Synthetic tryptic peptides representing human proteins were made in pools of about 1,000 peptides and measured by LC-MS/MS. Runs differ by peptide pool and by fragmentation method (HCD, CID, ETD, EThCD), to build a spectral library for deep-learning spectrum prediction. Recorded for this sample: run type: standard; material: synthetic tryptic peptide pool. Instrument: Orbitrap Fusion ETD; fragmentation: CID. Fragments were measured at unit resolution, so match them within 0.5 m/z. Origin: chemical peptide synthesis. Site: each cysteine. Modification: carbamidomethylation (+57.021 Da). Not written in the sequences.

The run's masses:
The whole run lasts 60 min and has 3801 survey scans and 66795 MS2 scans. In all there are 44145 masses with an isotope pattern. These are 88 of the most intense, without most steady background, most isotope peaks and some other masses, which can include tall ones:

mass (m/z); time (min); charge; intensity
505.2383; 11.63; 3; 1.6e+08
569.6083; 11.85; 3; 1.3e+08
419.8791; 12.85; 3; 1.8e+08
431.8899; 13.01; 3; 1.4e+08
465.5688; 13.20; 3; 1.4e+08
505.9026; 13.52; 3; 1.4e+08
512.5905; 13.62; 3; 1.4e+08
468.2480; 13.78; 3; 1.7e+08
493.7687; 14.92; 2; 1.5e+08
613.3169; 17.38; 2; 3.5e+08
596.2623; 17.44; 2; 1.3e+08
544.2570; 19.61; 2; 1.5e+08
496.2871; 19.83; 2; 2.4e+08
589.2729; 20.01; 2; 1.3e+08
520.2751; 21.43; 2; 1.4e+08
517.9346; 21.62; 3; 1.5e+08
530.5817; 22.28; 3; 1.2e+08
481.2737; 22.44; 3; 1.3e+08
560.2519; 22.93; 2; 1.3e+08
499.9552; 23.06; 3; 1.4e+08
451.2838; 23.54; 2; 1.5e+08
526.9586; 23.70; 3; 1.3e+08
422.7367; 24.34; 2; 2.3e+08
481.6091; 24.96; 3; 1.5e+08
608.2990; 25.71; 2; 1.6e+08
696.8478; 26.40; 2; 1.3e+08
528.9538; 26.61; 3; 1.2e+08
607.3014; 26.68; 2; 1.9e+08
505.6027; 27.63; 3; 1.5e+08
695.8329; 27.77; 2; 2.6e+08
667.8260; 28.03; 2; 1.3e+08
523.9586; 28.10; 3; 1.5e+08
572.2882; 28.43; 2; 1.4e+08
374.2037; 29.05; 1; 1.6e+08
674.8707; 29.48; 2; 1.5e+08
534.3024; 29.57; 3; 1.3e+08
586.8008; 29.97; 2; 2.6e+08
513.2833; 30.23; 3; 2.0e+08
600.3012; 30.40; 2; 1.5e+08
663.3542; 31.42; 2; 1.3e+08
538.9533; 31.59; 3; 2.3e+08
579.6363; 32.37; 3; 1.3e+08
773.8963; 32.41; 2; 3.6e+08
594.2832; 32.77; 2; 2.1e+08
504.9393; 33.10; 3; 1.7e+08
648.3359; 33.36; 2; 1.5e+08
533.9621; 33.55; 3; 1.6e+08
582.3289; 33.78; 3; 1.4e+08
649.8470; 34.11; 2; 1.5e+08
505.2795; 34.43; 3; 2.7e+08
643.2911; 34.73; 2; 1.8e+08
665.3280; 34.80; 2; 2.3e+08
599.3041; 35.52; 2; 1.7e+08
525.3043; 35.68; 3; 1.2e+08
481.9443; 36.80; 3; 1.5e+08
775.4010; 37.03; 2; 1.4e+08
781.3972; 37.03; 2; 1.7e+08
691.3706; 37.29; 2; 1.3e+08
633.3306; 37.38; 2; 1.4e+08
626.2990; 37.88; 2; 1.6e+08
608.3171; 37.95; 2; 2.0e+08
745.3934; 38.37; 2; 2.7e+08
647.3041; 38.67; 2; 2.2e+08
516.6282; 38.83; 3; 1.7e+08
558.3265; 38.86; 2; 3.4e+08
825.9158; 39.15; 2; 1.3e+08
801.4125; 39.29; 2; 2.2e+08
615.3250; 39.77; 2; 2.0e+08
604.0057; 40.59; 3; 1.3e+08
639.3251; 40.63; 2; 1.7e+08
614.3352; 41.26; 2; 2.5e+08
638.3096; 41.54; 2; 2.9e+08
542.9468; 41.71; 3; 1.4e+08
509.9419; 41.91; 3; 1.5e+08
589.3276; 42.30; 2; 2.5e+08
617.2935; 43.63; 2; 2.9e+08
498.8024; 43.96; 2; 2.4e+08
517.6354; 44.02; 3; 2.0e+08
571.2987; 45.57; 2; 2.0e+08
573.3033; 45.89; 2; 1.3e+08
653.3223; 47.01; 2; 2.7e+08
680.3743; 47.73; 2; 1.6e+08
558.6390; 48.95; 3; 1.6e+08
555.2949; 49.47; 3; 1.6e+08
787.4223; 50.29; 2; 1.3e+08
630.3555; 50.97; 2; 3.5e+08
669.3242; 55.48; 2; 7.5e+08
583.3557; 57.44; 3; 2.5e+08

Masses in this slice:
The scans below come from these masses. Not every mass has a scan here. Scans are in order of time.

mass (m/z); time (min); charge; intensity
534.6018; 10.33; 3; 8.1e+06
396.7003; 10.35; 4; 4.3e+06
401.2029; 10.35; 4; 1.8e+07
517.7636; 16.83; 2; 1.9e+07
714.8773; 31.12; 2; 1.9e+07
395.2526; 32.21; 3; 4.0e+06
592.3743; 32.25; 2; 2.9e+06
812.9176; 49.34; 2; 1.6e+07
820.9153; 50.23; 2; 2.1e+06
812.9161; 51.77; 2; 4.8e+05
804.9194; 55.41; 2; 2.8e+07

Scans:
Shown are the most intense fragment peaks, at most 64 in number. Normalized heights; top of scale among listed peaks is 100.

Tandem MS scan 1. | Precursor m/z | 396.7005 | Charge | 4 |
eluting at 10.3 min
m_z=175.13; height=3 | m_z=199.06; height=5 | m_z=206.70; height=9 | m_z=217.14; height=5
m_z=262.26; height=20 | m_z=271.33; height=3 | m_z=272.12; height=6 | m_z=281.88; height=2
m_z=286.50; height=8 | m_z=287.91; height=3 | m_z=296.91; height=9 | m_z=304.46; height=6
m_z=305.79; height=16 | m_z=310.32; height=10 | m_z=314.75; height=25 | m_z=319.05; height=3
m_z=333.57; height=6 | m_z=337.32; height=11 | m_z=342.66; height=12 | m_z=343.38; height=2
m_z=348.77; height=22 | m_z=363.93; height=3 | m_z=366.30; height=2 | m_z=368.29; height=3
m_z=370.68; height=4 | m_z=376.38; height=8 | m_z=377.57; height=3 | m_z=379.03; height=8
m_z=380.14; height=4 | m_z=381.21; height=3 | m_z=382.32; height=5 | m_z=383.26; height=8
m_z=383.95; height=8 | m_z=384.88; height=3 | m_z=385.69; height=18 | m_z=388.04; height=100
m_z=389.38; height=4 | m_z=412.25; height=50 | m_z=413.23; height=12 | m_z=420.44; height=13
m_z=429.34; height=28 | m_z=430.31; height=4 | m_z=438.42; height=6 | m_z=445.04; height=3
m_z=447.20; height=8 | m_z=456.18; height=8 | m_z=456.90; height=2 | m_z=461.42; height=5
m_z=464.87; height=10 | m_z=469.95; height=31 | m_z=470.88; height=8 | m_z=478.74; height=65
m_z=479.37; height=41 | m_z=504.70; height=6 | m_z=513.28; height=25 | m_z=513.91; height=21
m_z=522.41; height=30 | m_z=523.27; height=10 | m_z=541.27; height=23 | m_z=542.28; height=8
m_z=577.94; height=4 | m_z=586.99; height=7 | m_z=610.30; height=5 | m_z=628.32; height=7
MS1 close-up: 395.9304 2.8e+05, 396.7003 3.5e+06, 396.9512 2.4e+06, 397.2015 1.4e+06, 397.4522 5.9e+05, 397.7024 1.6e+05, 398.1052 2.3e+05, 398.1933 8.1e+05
Match: NHRHQPSVSEGT[-18.0106]PR (fair) or NHRHQPSVSE[-18.0106]GTPR (speculative)
Marked peaks, assuming the first: 175.13 [y1], 206.70 [y4 2+], 272.12 [y2], 314.75 [y6 2+], 337.32 [b5 2+ or y3-H2O], 348.77 [b9 3+], 385.69 [b6 2+ or b10-H2O 3+], 412.25 [y4], 413.23 [y4 isotope], 420.44 [b7-H2O 2+], 429.34 [b7 2+], 469.95 [b8-H2O 2+], 478.74 [b8 2+], 513.28 [b9-H2O 2+], 522.41 [b9 2+], 541.27 [y5], 542.28 [y5 isotope], 628.32 [y6]

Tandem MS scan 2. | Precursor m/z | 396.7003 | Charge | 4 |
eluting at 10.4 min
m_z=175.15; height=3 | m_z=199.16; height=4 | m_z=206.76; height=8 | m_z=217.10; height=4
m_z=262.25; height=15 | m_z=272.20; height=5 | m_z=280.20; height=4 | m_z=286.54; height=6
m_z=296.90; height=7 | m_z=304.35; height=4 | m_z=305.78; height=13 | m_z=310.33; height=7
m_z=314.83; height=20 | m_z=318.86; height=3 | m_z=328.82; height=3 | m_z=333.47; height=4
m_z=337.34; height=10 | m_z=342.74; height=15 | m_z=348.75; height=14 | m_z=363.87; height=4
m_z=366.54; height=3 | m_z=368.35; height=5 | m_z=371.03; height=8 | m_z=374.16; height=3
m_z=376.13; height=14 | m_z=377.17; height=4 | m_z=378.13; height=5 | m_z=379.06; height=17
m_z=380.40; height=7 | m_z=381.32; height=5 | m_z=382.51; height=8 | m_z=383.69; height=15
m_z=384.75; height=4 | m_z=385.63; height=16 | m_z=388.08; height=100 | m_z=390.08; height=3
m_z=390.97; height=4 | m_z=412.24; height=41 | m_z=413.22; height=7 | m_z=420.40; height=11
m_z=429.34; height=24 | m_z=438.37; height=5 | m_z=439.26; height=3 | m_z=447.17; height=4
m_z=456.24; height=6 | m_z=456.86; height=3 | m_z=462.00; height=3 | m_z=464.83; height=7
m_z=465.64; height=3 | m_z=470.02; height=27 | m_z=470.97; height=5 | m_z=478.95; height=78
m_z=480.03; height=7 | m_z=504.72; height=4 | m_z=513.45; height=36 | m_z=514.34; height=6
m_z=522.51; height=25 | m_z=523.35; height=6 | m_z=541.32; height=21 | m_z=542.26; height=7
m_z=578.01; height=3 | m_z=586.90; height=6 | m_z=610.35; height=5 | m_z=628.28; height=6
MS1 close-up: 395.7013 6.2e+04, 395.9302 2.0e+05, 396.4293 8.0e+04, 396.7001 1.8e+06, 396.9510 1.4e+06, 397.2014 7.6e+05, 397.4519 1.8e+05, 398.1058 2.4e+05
Match: NHRHQPSVSEGT[-18.0106]PR (fair)
Marked peaks: 175.15 [y1], 272.20 [y2], 314.83 [y6 2+], 337.34 [b5 2+ or y3-H2O], 348.75 [b9 3+], 385.63 [b6 2+ or b10-H2O 3+], 412.24 [y4], 413.22 [y4 isotope], 420.40 [b7-H2O 2+], 429.34 [b7 2+], 478.95 [b8 2+], 513.45 [b9-H2O 2+], 522.51 [b9 2+], 541.32 [y5], 542.26 [y5 isotope], 628.28 [y6]

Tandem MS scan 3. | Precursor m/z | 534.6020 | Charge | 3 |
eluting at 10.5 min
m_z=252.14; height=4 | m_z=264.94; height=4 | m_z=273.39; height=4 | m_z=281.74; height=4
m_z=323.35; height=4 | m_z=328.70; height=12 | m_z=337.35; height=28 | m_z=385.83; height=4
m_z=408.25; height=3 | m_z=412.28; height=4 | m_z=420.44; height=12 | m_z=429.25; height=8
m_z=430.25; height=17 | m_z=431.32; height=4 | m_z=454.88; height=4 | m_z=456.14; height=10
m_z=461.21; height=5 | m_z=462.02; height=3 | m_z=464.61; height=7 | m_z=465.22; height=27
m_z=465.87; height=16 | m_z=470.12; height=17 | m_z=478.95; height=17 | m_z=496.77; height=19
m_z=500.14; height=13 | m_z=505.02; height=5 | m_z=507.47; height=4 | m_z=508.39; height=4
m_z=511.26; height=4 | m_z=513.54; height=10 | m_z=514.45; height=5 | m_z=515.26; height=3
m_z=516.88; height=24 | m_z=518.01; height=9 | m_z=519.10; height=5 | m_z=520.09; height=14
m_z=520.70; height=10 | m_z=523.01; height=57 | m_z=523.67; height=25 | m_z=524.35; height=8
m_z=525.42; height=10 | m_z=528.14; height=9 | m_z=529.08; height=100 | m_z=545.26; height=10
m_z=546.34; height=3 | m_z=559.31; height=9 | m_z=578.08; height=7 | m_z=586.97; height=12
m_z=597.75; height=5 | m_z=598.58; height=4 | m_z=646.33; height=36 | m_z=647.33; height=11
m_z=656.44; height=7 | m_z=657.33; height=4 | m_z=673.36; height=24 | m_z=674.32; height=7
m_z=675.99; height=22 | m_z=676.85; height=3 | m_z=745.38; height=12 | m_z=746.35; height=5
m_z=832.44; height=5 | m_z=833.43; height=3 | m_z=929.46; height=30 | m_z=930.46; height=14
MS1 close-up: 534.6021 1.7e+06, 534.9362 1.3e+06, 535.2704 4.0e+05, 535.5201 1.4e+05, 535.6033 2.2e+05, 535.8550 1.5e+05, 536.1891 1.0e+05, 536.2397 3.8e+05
Match: NHRHQPSVSEGTPR (firm)
Marked peaks: 252.14 [b2], 337.35 [b5 2+], 408.25 [b3], 412.28 [y4-H2O], 420.44 [b7-H2O 2+], 429.25 [b7 2+], 430.25 [y4], 431.32 [y4 isotope], 465.22 [y9 2+], 478.95 [b8 2+], 496.77 [y13 3+], 545.26 [b4], 546.34 [b4 isotope], 559.31 [y5], 586.97 [b10 2+], 597.75 [y11 2+], 646.33 [y6], 647.33 [y6 isotope], 673.36 [b5], 674.32 [b5 isotope], 675.99 [y12 2+], 745.38 [y7], 746.35 [y7 isotope], 832.44 [y8], 833.43 [y8 isotope], 929.46 [y9], 930.46 [y9 isotope]

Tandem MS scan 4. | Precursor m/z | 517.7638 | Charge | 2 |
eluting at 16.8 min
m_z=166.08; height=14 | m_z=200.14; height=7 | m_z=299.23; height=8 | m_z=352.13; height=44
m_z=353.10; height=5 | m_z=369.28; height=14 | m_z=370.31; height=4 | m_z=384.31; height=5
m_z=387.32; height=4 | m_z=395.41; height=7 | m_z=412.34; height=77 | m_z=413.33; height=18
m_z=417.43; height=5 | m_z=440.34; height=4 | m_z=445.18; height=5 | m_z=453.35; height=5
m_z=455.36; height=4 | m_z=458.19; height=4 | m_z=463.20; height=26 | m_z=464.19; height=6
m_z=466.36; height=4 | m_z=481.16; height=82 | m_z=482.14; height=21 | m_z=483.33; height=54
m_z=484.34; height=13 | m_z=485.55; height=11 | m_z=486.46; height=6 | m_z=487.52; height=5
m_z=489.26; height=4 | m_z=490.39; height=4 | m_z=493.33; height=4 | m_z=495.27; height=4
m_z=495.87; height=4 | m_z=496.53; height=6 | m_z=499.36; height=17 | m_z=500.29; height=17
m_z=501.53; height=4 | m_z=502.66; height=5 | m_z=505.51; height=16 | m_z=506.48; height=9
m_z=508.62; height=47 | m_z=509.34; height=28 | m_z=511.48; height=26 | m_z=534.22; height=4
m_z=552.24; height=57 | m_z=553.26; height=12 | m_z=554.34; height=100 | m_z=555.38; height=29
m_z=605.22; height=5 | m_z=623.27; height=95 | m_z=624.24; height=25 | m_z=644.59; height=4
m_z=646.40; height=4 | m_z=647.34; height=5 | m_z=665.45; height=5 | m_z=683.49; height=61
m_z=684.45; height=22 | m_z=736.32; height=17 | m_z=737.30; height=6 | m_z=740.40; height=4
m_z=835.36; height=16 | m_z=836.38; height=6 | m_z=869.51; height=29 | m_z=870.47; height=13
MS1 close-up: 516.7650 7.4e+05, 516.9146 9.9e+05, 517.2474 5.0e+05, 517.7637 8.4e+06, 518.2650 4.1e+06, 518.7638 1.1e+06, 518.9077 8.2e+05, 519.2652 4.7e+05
Match: AKVIAAEGEM[+15.9949] (firm)
Marked peaks: 166.08 [y1], 200.14 [b2], 299.23 [b3], 352.13 [y3], 353.10 [y3 isotope], 384.31 [a4], 395.41 [b4-NH3], 412.34 [b4], 413.33 [b4 isotope], 455.36 [a5], 463.20 [y4-H2O], 466.36 [b5-NH3], 481.16 [y4], 482.14 [y4 isotope], 483.33 [b5], 484.34 [b5 isotope], 508.62 [precursor-H2O 2+], 534.22 [y5-H2O], 552.24 [y5], 553.26 [y5 isotope], 554.34 [b6], 555.38 [b6 isotope], 605.22 [y6-H2O], 623.27 [y6], 624.24 [y6 isotope], 665.45 [b7-H2O], 683.49 [b7], 684.45 [b7 isotope], 736.32 [y7], 737.30 [y7 isotope], 740.40 [b8], 835.36 [y8], 836.38 [y8 isotope], 869.51 [b9], 870.47 [b9 isotope]

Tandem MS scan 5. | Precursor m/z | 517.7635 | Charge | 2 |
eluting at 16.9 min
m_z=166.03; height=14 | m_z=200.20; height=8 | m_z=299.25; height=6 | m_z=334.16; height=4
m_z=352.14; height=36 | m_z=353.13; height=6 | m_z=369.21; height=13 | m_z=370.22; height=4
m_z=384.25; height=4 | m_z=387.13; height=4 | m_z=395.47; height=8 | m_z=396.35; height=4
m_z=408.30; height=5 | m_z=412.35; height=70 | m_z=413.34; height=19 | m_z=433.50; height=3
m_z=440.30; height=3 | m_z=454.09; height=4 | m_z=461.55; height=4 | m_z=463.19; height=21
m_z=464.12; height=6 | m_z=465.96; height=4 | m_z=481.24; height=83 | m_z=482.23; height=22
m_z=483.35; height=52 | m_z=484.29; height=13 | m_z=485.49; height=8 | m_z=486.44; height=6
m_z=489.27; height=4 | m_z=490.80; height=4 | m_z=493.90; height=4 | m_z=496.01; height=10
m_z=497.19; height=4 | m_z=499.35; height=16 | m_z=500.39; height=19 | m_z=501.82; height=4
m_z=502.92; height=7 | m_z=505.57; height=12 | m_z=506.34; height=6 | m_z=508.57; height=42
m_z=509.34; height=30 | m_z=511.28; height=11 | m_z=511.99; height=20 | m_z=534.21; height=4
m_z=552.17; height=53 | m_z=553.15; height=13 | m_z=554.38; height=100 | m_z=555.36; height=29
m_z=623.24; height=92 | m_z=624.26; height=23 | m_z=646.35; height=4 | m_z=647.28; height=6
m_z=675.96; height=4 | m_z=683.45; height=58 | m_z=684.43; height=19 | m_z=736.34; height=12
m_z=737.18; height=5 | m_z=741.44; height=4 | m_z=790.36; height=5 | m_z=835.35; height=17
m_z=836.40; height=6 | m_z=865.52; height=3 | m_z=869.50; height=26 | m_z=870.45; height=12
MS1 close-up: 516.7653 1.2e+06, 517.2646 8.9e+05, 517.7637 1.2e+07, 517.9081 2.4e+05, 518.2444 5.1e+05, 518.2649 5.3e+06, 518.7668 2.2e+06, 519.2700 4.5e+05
Same precursor as scan 4 and at about the same time. Recurring here: scan 4's b9, y1, y3, y4, y5, y6, y7 and y8.
Match: AKVIAAEGEM[+15.9949] (firm)
Marked peaks: 166.03 [y1], 200.20 [b2], 299.25 [b3], 334.16 [y3-H2O], 352.14 [y3], 353.13 [y3 isotope], 384.25 [a4], 412.35 [b4], 413.34 [b4 isotope], 463.19 [y4-H2O], 481.24 [y4], 482.23 [y4 isotope], 483.35 [b5], 484.29 [b5 isotope], 508.57 [precursor-H2O 2+], 534.21 [y5-H2O], 552.17 [y5], 553.15 [y5 isotope], 554.38 [b6], 555.36 [b6 isotope], 623.24 [y6], 624.26 [y6 isotope], 683.45 [b7], 684.43 [b7 isotope], 736.34 [y7], 737.18 [y7 isotope], 835.35 [y8], 836.40 [y8 isotope], 869.50 [b9], 870.45 [b9 isotope]

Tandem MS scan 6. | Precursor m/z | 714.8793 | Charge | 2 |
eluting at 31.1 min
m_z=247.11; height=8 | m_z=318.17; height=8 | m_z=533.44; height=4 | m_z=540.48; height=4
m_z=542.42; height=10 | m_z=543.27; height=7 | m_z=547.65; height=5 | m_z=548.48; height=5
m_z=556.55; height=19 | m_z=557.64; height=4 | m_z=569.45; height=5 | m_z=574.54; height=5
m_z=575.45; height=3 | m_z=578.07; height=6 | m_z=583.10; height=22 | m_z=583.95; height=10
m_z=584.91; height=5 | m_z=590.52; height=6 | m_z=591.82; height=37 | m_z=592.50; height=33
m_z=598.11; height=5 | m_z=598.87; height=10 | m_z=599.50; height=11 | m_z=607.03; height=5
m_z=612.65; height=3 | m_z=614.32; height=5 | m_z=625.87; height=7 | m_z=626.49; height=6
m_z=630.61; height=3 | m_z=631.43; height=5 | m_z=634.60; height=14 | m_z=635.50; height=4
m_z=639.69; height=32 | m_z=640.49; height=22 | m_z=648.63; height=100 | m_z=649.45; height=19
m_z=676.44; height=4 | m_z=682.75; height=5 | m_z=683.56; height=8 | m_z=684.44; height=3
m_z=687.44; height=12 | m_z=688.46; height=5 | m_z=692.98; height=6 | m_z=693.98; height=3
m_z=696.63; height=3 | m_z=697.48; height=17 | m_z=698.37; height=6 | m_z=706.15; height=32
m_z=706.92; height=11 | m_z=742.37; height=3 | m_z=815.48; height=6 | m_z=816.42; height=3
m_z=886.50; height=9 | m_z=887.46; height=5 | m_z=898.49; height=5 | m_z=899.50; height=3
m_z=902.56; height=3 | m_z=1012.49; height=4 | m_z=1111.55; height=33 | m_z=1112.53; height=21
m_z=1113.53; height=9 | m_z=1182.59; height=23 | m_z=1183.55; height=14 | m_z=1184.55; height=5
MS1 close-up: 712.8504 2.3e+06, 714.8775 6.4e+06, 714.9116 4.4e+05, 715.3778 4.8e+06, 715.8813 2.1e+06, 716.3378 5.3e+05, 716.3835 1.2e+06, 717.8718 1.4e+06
Match: SEVNLAQRNVALD (firm)
Marked peaks: 247.11 [y2], 318.17 [y3], 543.27 [b5], 591.82 [b11 2+], 614.32 [b6], 648.63 [b12 2+], 687.44 [y6], 688.46 [y6 isotope], 706.15 [precursor-H2O 2+], 742.37 [b7], 815.48 [y7], 816.42 [y7 isotope], 886.50 [y8], 887.46 [y8 isotope], 898.49 [b8], 899.50 [b8 isotope], 1012.49 [b9], 1111.55 [b10], 1112.53 [b10 isotope], 1182.59 [b11], 1183.55 [b11 isotope]

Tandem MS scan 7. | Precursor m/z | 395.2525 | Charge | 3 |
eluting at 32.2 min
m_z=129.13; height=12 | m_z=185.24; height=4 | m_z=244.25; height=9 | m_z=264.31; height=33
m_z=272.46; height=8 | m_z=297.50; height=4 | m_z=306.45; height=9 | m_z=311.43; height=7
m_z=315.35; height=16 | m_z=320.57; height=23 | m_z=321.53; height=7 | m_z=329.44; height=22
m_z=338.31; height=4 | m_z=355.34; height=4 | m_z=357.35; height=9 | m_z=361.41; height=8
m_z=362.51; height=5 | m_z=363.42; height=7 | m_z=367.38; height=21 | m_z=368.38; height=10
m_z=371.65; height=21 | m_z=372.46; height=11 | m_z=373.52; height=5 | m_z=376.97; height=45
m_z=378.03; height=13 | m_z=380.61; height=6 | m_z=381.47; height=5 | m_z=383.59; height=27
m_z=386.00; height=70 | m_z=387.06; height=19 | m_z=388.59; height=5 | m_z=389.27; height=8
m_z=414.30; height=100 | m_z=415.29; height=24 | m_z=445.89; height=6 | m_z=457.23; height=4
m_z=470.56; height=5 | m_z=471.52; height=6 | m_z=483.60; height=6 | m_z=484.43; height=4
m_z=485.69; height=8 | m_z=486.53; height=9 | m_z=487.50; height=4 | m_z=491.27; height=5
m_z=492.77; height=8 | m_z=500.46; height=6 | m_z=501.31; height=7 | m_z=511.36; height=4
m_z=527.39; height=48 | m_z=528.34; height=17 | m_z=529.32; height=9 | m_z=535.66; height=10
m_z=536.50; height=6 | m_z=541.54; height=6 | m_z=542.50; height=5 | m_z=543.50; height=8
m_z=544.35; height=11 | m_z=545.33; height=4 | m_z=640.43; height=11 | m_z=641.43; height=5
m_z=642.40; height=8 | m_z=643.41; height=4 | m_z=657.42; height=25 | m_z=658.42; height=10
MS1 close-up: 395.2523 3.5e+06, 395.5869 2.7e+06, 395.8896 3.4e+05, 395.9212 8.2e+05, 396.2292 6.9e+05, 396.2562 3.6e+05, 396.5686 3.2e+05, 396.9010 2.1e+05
Match: LKQSSLLGLPK (firm)
Marked peaks: 129.13 [y1-H2O], 244.25 [y2], 264.31 [y5 2+], 329.44 [b6 2+], 357.35 [y3], 376.97 [b7-H2O 2+], 386.00 [b7 2+], 414.30 [y4], 415.29 [y4 isotope], 457.23 [b4], 527.39 [y5], 528.34 [y5 isotope], 544.35 [b5], 545.33 [b5 isotope], 640.43 [y6], 641.43 [y6 isotope], 657.42 [b6], 658.42 [b6 isotope]

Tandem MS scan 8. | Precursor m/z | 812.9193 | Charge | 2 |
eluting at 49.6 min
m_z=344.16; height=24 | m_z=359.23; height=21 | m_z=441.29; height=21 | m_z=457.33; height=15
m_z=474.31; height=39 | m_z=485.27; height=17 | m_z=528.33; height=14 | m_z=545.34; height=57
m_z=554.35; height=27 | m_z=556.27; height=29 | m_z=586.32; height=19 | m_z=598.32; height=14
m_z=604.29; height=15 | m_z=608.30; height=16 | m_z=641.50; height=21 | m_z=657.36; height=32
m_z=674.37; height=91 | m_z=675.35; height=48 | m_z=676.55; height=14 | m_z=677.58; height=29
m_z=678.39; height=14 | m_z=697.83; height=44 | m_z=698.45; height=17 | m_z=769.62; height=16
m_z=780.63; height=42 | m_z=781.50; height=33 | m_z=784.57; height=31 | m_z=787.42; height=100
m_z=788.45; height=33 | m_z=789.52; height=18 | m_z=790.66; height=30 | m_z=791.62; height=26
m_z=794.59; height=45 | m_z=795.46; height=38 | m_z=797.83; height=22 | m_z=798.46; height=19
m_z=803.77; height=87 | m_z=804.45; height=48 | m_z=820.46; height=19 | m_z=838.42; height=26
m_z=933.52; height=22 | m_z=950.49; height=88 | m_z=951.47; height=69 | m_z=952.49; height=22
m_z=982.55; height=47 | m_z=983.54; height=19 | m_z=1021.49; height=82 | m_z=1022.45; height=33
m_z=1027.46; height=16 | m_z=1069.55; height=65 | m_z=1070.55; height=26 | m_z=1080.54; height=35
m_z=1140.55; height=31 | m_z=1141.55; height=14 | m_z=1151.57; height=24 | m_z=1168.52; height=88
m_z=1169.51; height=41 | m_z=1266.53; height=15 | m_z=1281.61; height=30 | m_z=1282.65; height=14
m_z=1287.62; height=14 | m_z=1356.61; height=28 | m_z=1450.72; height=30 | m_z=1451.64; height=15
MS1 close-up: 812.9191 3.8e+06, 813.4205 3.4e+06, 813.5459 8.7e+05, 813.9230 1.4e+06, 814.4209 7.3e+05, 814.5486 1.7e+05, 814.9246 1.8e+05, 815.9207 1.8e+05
Match: TELLM[+15.9949]AYLEADALR (firm)
Marked peaks: 344.16 [b3], 359.23 [y3], 457.33 [b4], 474.31 [y4], 528.33 [y5-NH3], 545.34 [y5], 586.32 [b5-H2O], 604.29 [b5], 641.50 [y11 2+], 657.36 [b6-H2O], 674.37 [y6], 697.83 [y12 2+], 787.42 [y7], 788.45 [y7 isotope], 803.77 [precursor-H2O 2+], 820.46 [b7-H2O], 838.42 [b7], 933.52 [b8-H2O], 950.49 [y8], 1021.49 [y9], 1022.45 [y9 isotope], 1080.54 [b9], 1151.57 [b10], 1168.52 [y10], 1169.51 [y10 isotope], 1266.53 [b11], 1281.61 [y11], 1282.65 [y11 isotope], 1450.72 [b13], 1451.64 [b13 isotope]

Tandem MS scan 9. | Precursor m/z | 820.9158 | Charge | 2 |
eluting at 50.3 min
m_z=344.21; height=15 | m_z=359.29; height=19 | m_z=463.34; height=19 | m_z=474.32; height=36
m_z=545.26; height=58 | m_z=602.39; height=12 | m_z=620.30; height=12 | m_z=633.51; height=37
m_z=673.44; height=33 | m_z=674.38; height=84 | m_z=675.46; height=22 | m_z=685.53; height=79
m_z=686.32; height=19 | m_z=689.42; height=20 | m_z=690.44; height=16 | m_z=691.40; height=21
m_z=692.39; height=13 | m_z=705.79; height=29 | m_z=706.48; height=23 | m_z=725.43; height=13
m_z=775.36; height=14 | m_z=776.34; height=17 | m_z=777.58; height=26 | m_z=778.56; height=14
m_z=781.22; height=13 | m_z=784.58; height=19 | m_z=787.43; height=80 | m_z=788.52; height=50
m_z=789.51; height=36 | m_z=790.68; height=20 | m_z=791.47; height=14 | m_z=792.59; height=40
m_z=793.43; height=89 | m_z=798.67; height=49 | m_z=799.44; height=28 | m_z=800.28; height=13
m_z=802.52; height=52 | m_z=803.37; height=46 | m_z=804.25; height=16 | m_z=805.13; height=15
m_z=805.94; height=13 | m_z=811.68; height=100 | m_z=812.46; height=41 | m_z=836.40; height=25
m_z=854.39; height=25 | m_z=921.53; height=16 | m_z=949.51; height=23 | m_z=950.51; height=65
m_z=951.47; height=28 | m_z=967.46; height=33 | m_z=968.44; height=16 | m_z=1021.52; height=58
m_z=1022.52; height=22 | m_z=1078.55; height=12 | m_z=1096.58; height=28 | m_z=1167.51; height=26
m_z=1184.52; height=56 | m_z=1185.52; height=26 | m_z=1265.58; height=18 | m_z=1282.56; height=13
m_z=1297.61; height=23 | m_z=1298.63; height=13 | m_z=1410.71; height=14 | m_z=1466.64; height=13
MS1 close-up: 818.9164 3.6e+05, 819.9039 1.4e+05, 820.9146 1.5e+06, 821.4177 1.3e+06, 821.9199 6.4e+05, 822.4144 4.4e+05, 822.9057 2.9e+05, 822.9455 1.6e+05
Compared with scan 8, the neutral mass is about 15.99 Da heavier. The peaks in common include scan 8's b3, y3, y4, y5, y6, y7, y8 and y9. Moved by the same mass: that scan's b5 to 620.30, b7 to 854.39, b9 to 1096.58, b10 to 1167.51, b11 to 1282.56.
Match: TELLM[+31.9898]AYLEADALR (good)
Marked peaks: 344.21 [b3], 359.29 [y3], 474.32 [y4], 545.26 [y5], 620.30 [b5], 674.38 [y6], 675.46 [y6 isotope], 691.40 [b6], 705.79 [y12 2+], 787.43 [y7], 788.52 [y7 isotope], 811.68 [precursor-H2O 2+], 836.40 [b7-H2O], 854.39 [b7], 949.51 [b8-H2O], 950.51 [y8], 951.47 [y8 isotope], 967.46 [b8], 968.44 [b8 isotope], 1021.52 [y9], 1022.52 [y9 isotope], 1078.55 [b9-H2O], 1096.58 [b9], 1167.51 [b10], 1184.52 [y10], 1185.52 [y10 isotope], 1282.56 [b11], 1297.61 [y11], 1298.63 [y11 isotope], 1410.71 [y12], 1466.64 [b13]

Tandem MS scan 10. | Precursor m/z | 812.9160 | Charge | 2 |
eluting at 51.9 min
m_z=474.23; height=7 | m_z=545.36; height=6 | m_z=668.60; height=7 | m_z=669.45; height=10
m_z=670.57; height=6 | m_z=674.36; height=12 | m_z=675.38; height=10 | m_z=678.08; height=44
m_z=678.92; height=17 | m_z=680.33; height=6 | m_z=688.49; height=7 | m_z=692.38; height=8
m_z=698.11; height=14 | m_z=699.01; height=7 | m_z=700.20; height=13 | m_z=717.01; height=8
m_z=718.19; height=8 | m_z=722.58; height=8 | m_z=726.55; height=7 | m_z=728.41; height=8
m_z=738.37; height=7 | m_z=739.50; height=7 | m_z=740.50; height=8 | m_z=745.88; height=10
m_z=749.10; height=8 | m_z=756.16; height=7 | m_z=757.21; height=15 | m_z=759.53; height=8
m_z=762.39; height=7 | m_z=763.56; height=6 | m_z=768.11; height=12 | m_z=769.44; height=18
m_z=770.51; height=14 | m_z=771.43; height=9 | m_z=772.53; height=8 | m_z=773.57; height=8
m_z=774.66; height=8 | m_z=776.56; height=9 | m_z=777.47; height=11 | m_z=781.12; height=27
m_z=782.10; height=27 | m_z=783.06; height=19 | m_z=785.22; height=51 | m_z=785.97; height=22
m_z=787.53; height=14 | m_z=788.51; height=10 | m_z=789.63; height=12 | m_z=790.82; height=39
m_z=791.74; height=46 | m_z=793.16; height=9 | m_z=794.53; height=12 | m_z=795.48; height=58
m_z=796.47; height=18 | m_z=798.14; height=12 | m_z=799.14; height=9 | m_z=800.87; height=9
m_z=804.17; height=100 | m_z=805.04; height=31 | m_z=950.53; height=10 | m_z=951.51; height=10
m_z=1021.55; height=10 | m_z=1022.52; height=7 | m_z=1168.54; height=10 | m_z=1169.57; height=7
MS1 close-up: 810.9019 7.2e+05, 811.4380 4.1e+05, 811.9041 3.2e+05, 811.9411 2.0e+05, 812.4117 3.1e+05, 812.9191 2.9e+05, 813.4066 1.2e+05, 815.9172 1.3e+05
Same precursor as scan 8, but 2 min later. The peaks in common include scan 8's y4, y5, y6, y7, y8, y9, y10 and y12 2+.
Match: TELLM[+15.9949]AYLEADALR (firm)
Marked peaks: 474.23 [y4], 545.36 [y5], 674.36 [y6], 698.11 [y12 2+], 762.39 [y13 2+], 769.44 [y7-H2O], 787.53 [y7], 804.17 [precursor-H2O 2+], 950.53 [y8], 1021.55 [y9], 1022.52 [y9 isotope], 1168.54 [y10], 1169.57 [y10 isotope]

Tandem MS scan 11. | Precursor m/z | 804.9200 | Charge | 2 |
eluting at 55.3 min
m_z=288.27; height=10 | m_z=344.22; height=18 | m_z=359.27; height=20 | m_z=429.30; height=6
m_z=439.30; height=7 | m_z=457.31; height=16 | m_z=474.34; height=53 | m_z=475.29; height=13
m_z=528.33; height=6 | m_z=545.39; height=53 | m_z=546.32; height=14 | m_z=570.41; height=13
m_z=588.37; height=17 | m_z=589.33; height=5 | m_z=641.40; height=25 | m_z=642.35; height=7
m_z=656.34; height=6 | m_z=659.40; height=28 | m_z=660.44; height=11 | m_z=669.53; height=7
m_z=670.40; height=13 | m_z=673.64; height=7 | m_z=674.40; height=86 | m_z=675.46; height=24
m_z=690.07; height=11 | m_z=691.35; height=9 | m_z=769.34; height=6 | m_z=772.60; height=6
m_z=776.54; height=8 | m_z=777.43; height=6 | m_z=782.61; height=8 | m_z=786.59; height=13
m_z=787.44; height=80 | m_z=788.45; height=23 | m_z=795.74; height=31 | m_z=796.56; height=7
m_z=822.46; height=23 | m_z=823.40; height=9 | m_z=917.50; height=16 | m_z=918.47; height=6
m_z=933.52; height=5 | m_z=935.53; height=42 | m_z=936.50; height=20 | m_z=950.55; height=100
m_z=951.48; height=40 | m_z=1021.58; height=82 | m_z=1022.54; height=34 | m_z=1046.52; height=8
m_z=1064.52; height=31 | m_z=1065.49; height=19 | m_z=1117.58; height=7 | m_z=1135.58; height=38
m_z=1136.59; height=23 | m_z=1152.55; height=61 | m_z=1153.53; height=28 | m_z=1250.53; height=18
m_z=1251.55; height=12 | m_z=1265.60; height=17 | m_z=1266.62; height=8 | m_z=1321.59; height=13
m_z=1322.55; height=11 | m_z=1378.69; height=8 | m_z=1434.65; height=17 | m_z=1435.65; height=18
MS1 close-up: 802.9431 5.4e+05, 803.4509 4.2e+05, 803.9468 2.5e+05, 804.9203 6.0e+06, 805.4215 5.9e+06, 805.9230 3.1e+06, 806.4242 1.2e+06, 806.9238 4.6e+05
Relative to scan 10, this peptide measures about 15.99 Da lighter. Recurring here: scan 10's y4, y5, y6, y7, y8 and y9. Shifted by that mass, divided by the ion's charge: that scan's y10 to 1152.55, y12 2+ to 690.07.
Match: TELLMAYLEADALR (firm)
Marked peaks: 288.27 [y2], 344.22 [b3], 359.27 [y3], 429.30 [a4], 439.30 [b4-H2O], 457.31 [b4], 474.34 [y4], 475.29 [y4 isotope], 528.33 [y5-NH3], 545.39 [y5], 546.32 [y5 isotope], 570.41 [b5-H2O], 588.37 [b5], 589.33 [b5 isotope], 641.40 [b6-H2O], 656.34 [y6-H2O], 659.40 [b6], 660.44 [b6 isotope], 674.40 [y6], 675.46 [y6 isotope], 690.07 [y12 2+], 769.34 [y7-H2O], 787.44 [y7], 788.45 [y7 isotope], 795.74 [precursor-H2O 2+], 822.46 [b7], 823.40 [b7 isotope], 917.50 [b8-H2O], 918.47 [b8-H2O isotope], 933.52 [y8-NH3], 935.53 [b8], 936.50 [b8 isotope], 950.55 [y8], 951.48 [y8 isotope], 1021.58 [y9], 1022.54 [y9 isotope], 1046.52 [b9-H2O], 1064.52 [b9], 1065.49 [b9 isotope], 1117.58 [b10-H2O], 1135.58 [b10], 1136.59 [b10 isotope], 1152.55 [y10], 1153.53 [y10 isotope], 1250.53 [b11], 1251.55 [b11 isotope], 1265.60 [y11], 1266.62 [y11 isotope], 1321.59 [b12], 1322.55 [b12 isotope], 1378.69 [y12], 1434.65 [b13], 1435.65 [b13 isotope]

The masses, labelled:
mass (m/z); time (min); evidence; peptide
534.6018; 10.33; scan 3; NHRHQPSVSEGTPR
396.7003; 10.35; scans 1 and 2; NHRHQPSVSEGT[-18.0106]PR (uncertain)
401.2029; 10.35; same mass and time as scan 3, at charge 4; NHRHQPSVSEGTPR
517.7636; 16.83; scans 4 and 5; AKVIAAEGEM[+15.9949]
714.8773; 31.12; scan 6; SEVNLAQRNVALD
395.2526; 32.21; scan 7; LKQSSLLGLPK
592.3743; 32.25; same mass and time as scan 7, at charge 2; LKQSSLLGLPK
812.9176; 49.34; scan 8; TELLM[+15.9949]AYLEADALR
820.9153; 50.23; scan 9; TELLM[+31.9898]AYLEADALR
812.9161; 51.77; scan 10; TELLM[+15.9949]AYLEADALR
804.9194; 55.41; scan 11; TELLMAYLEADALR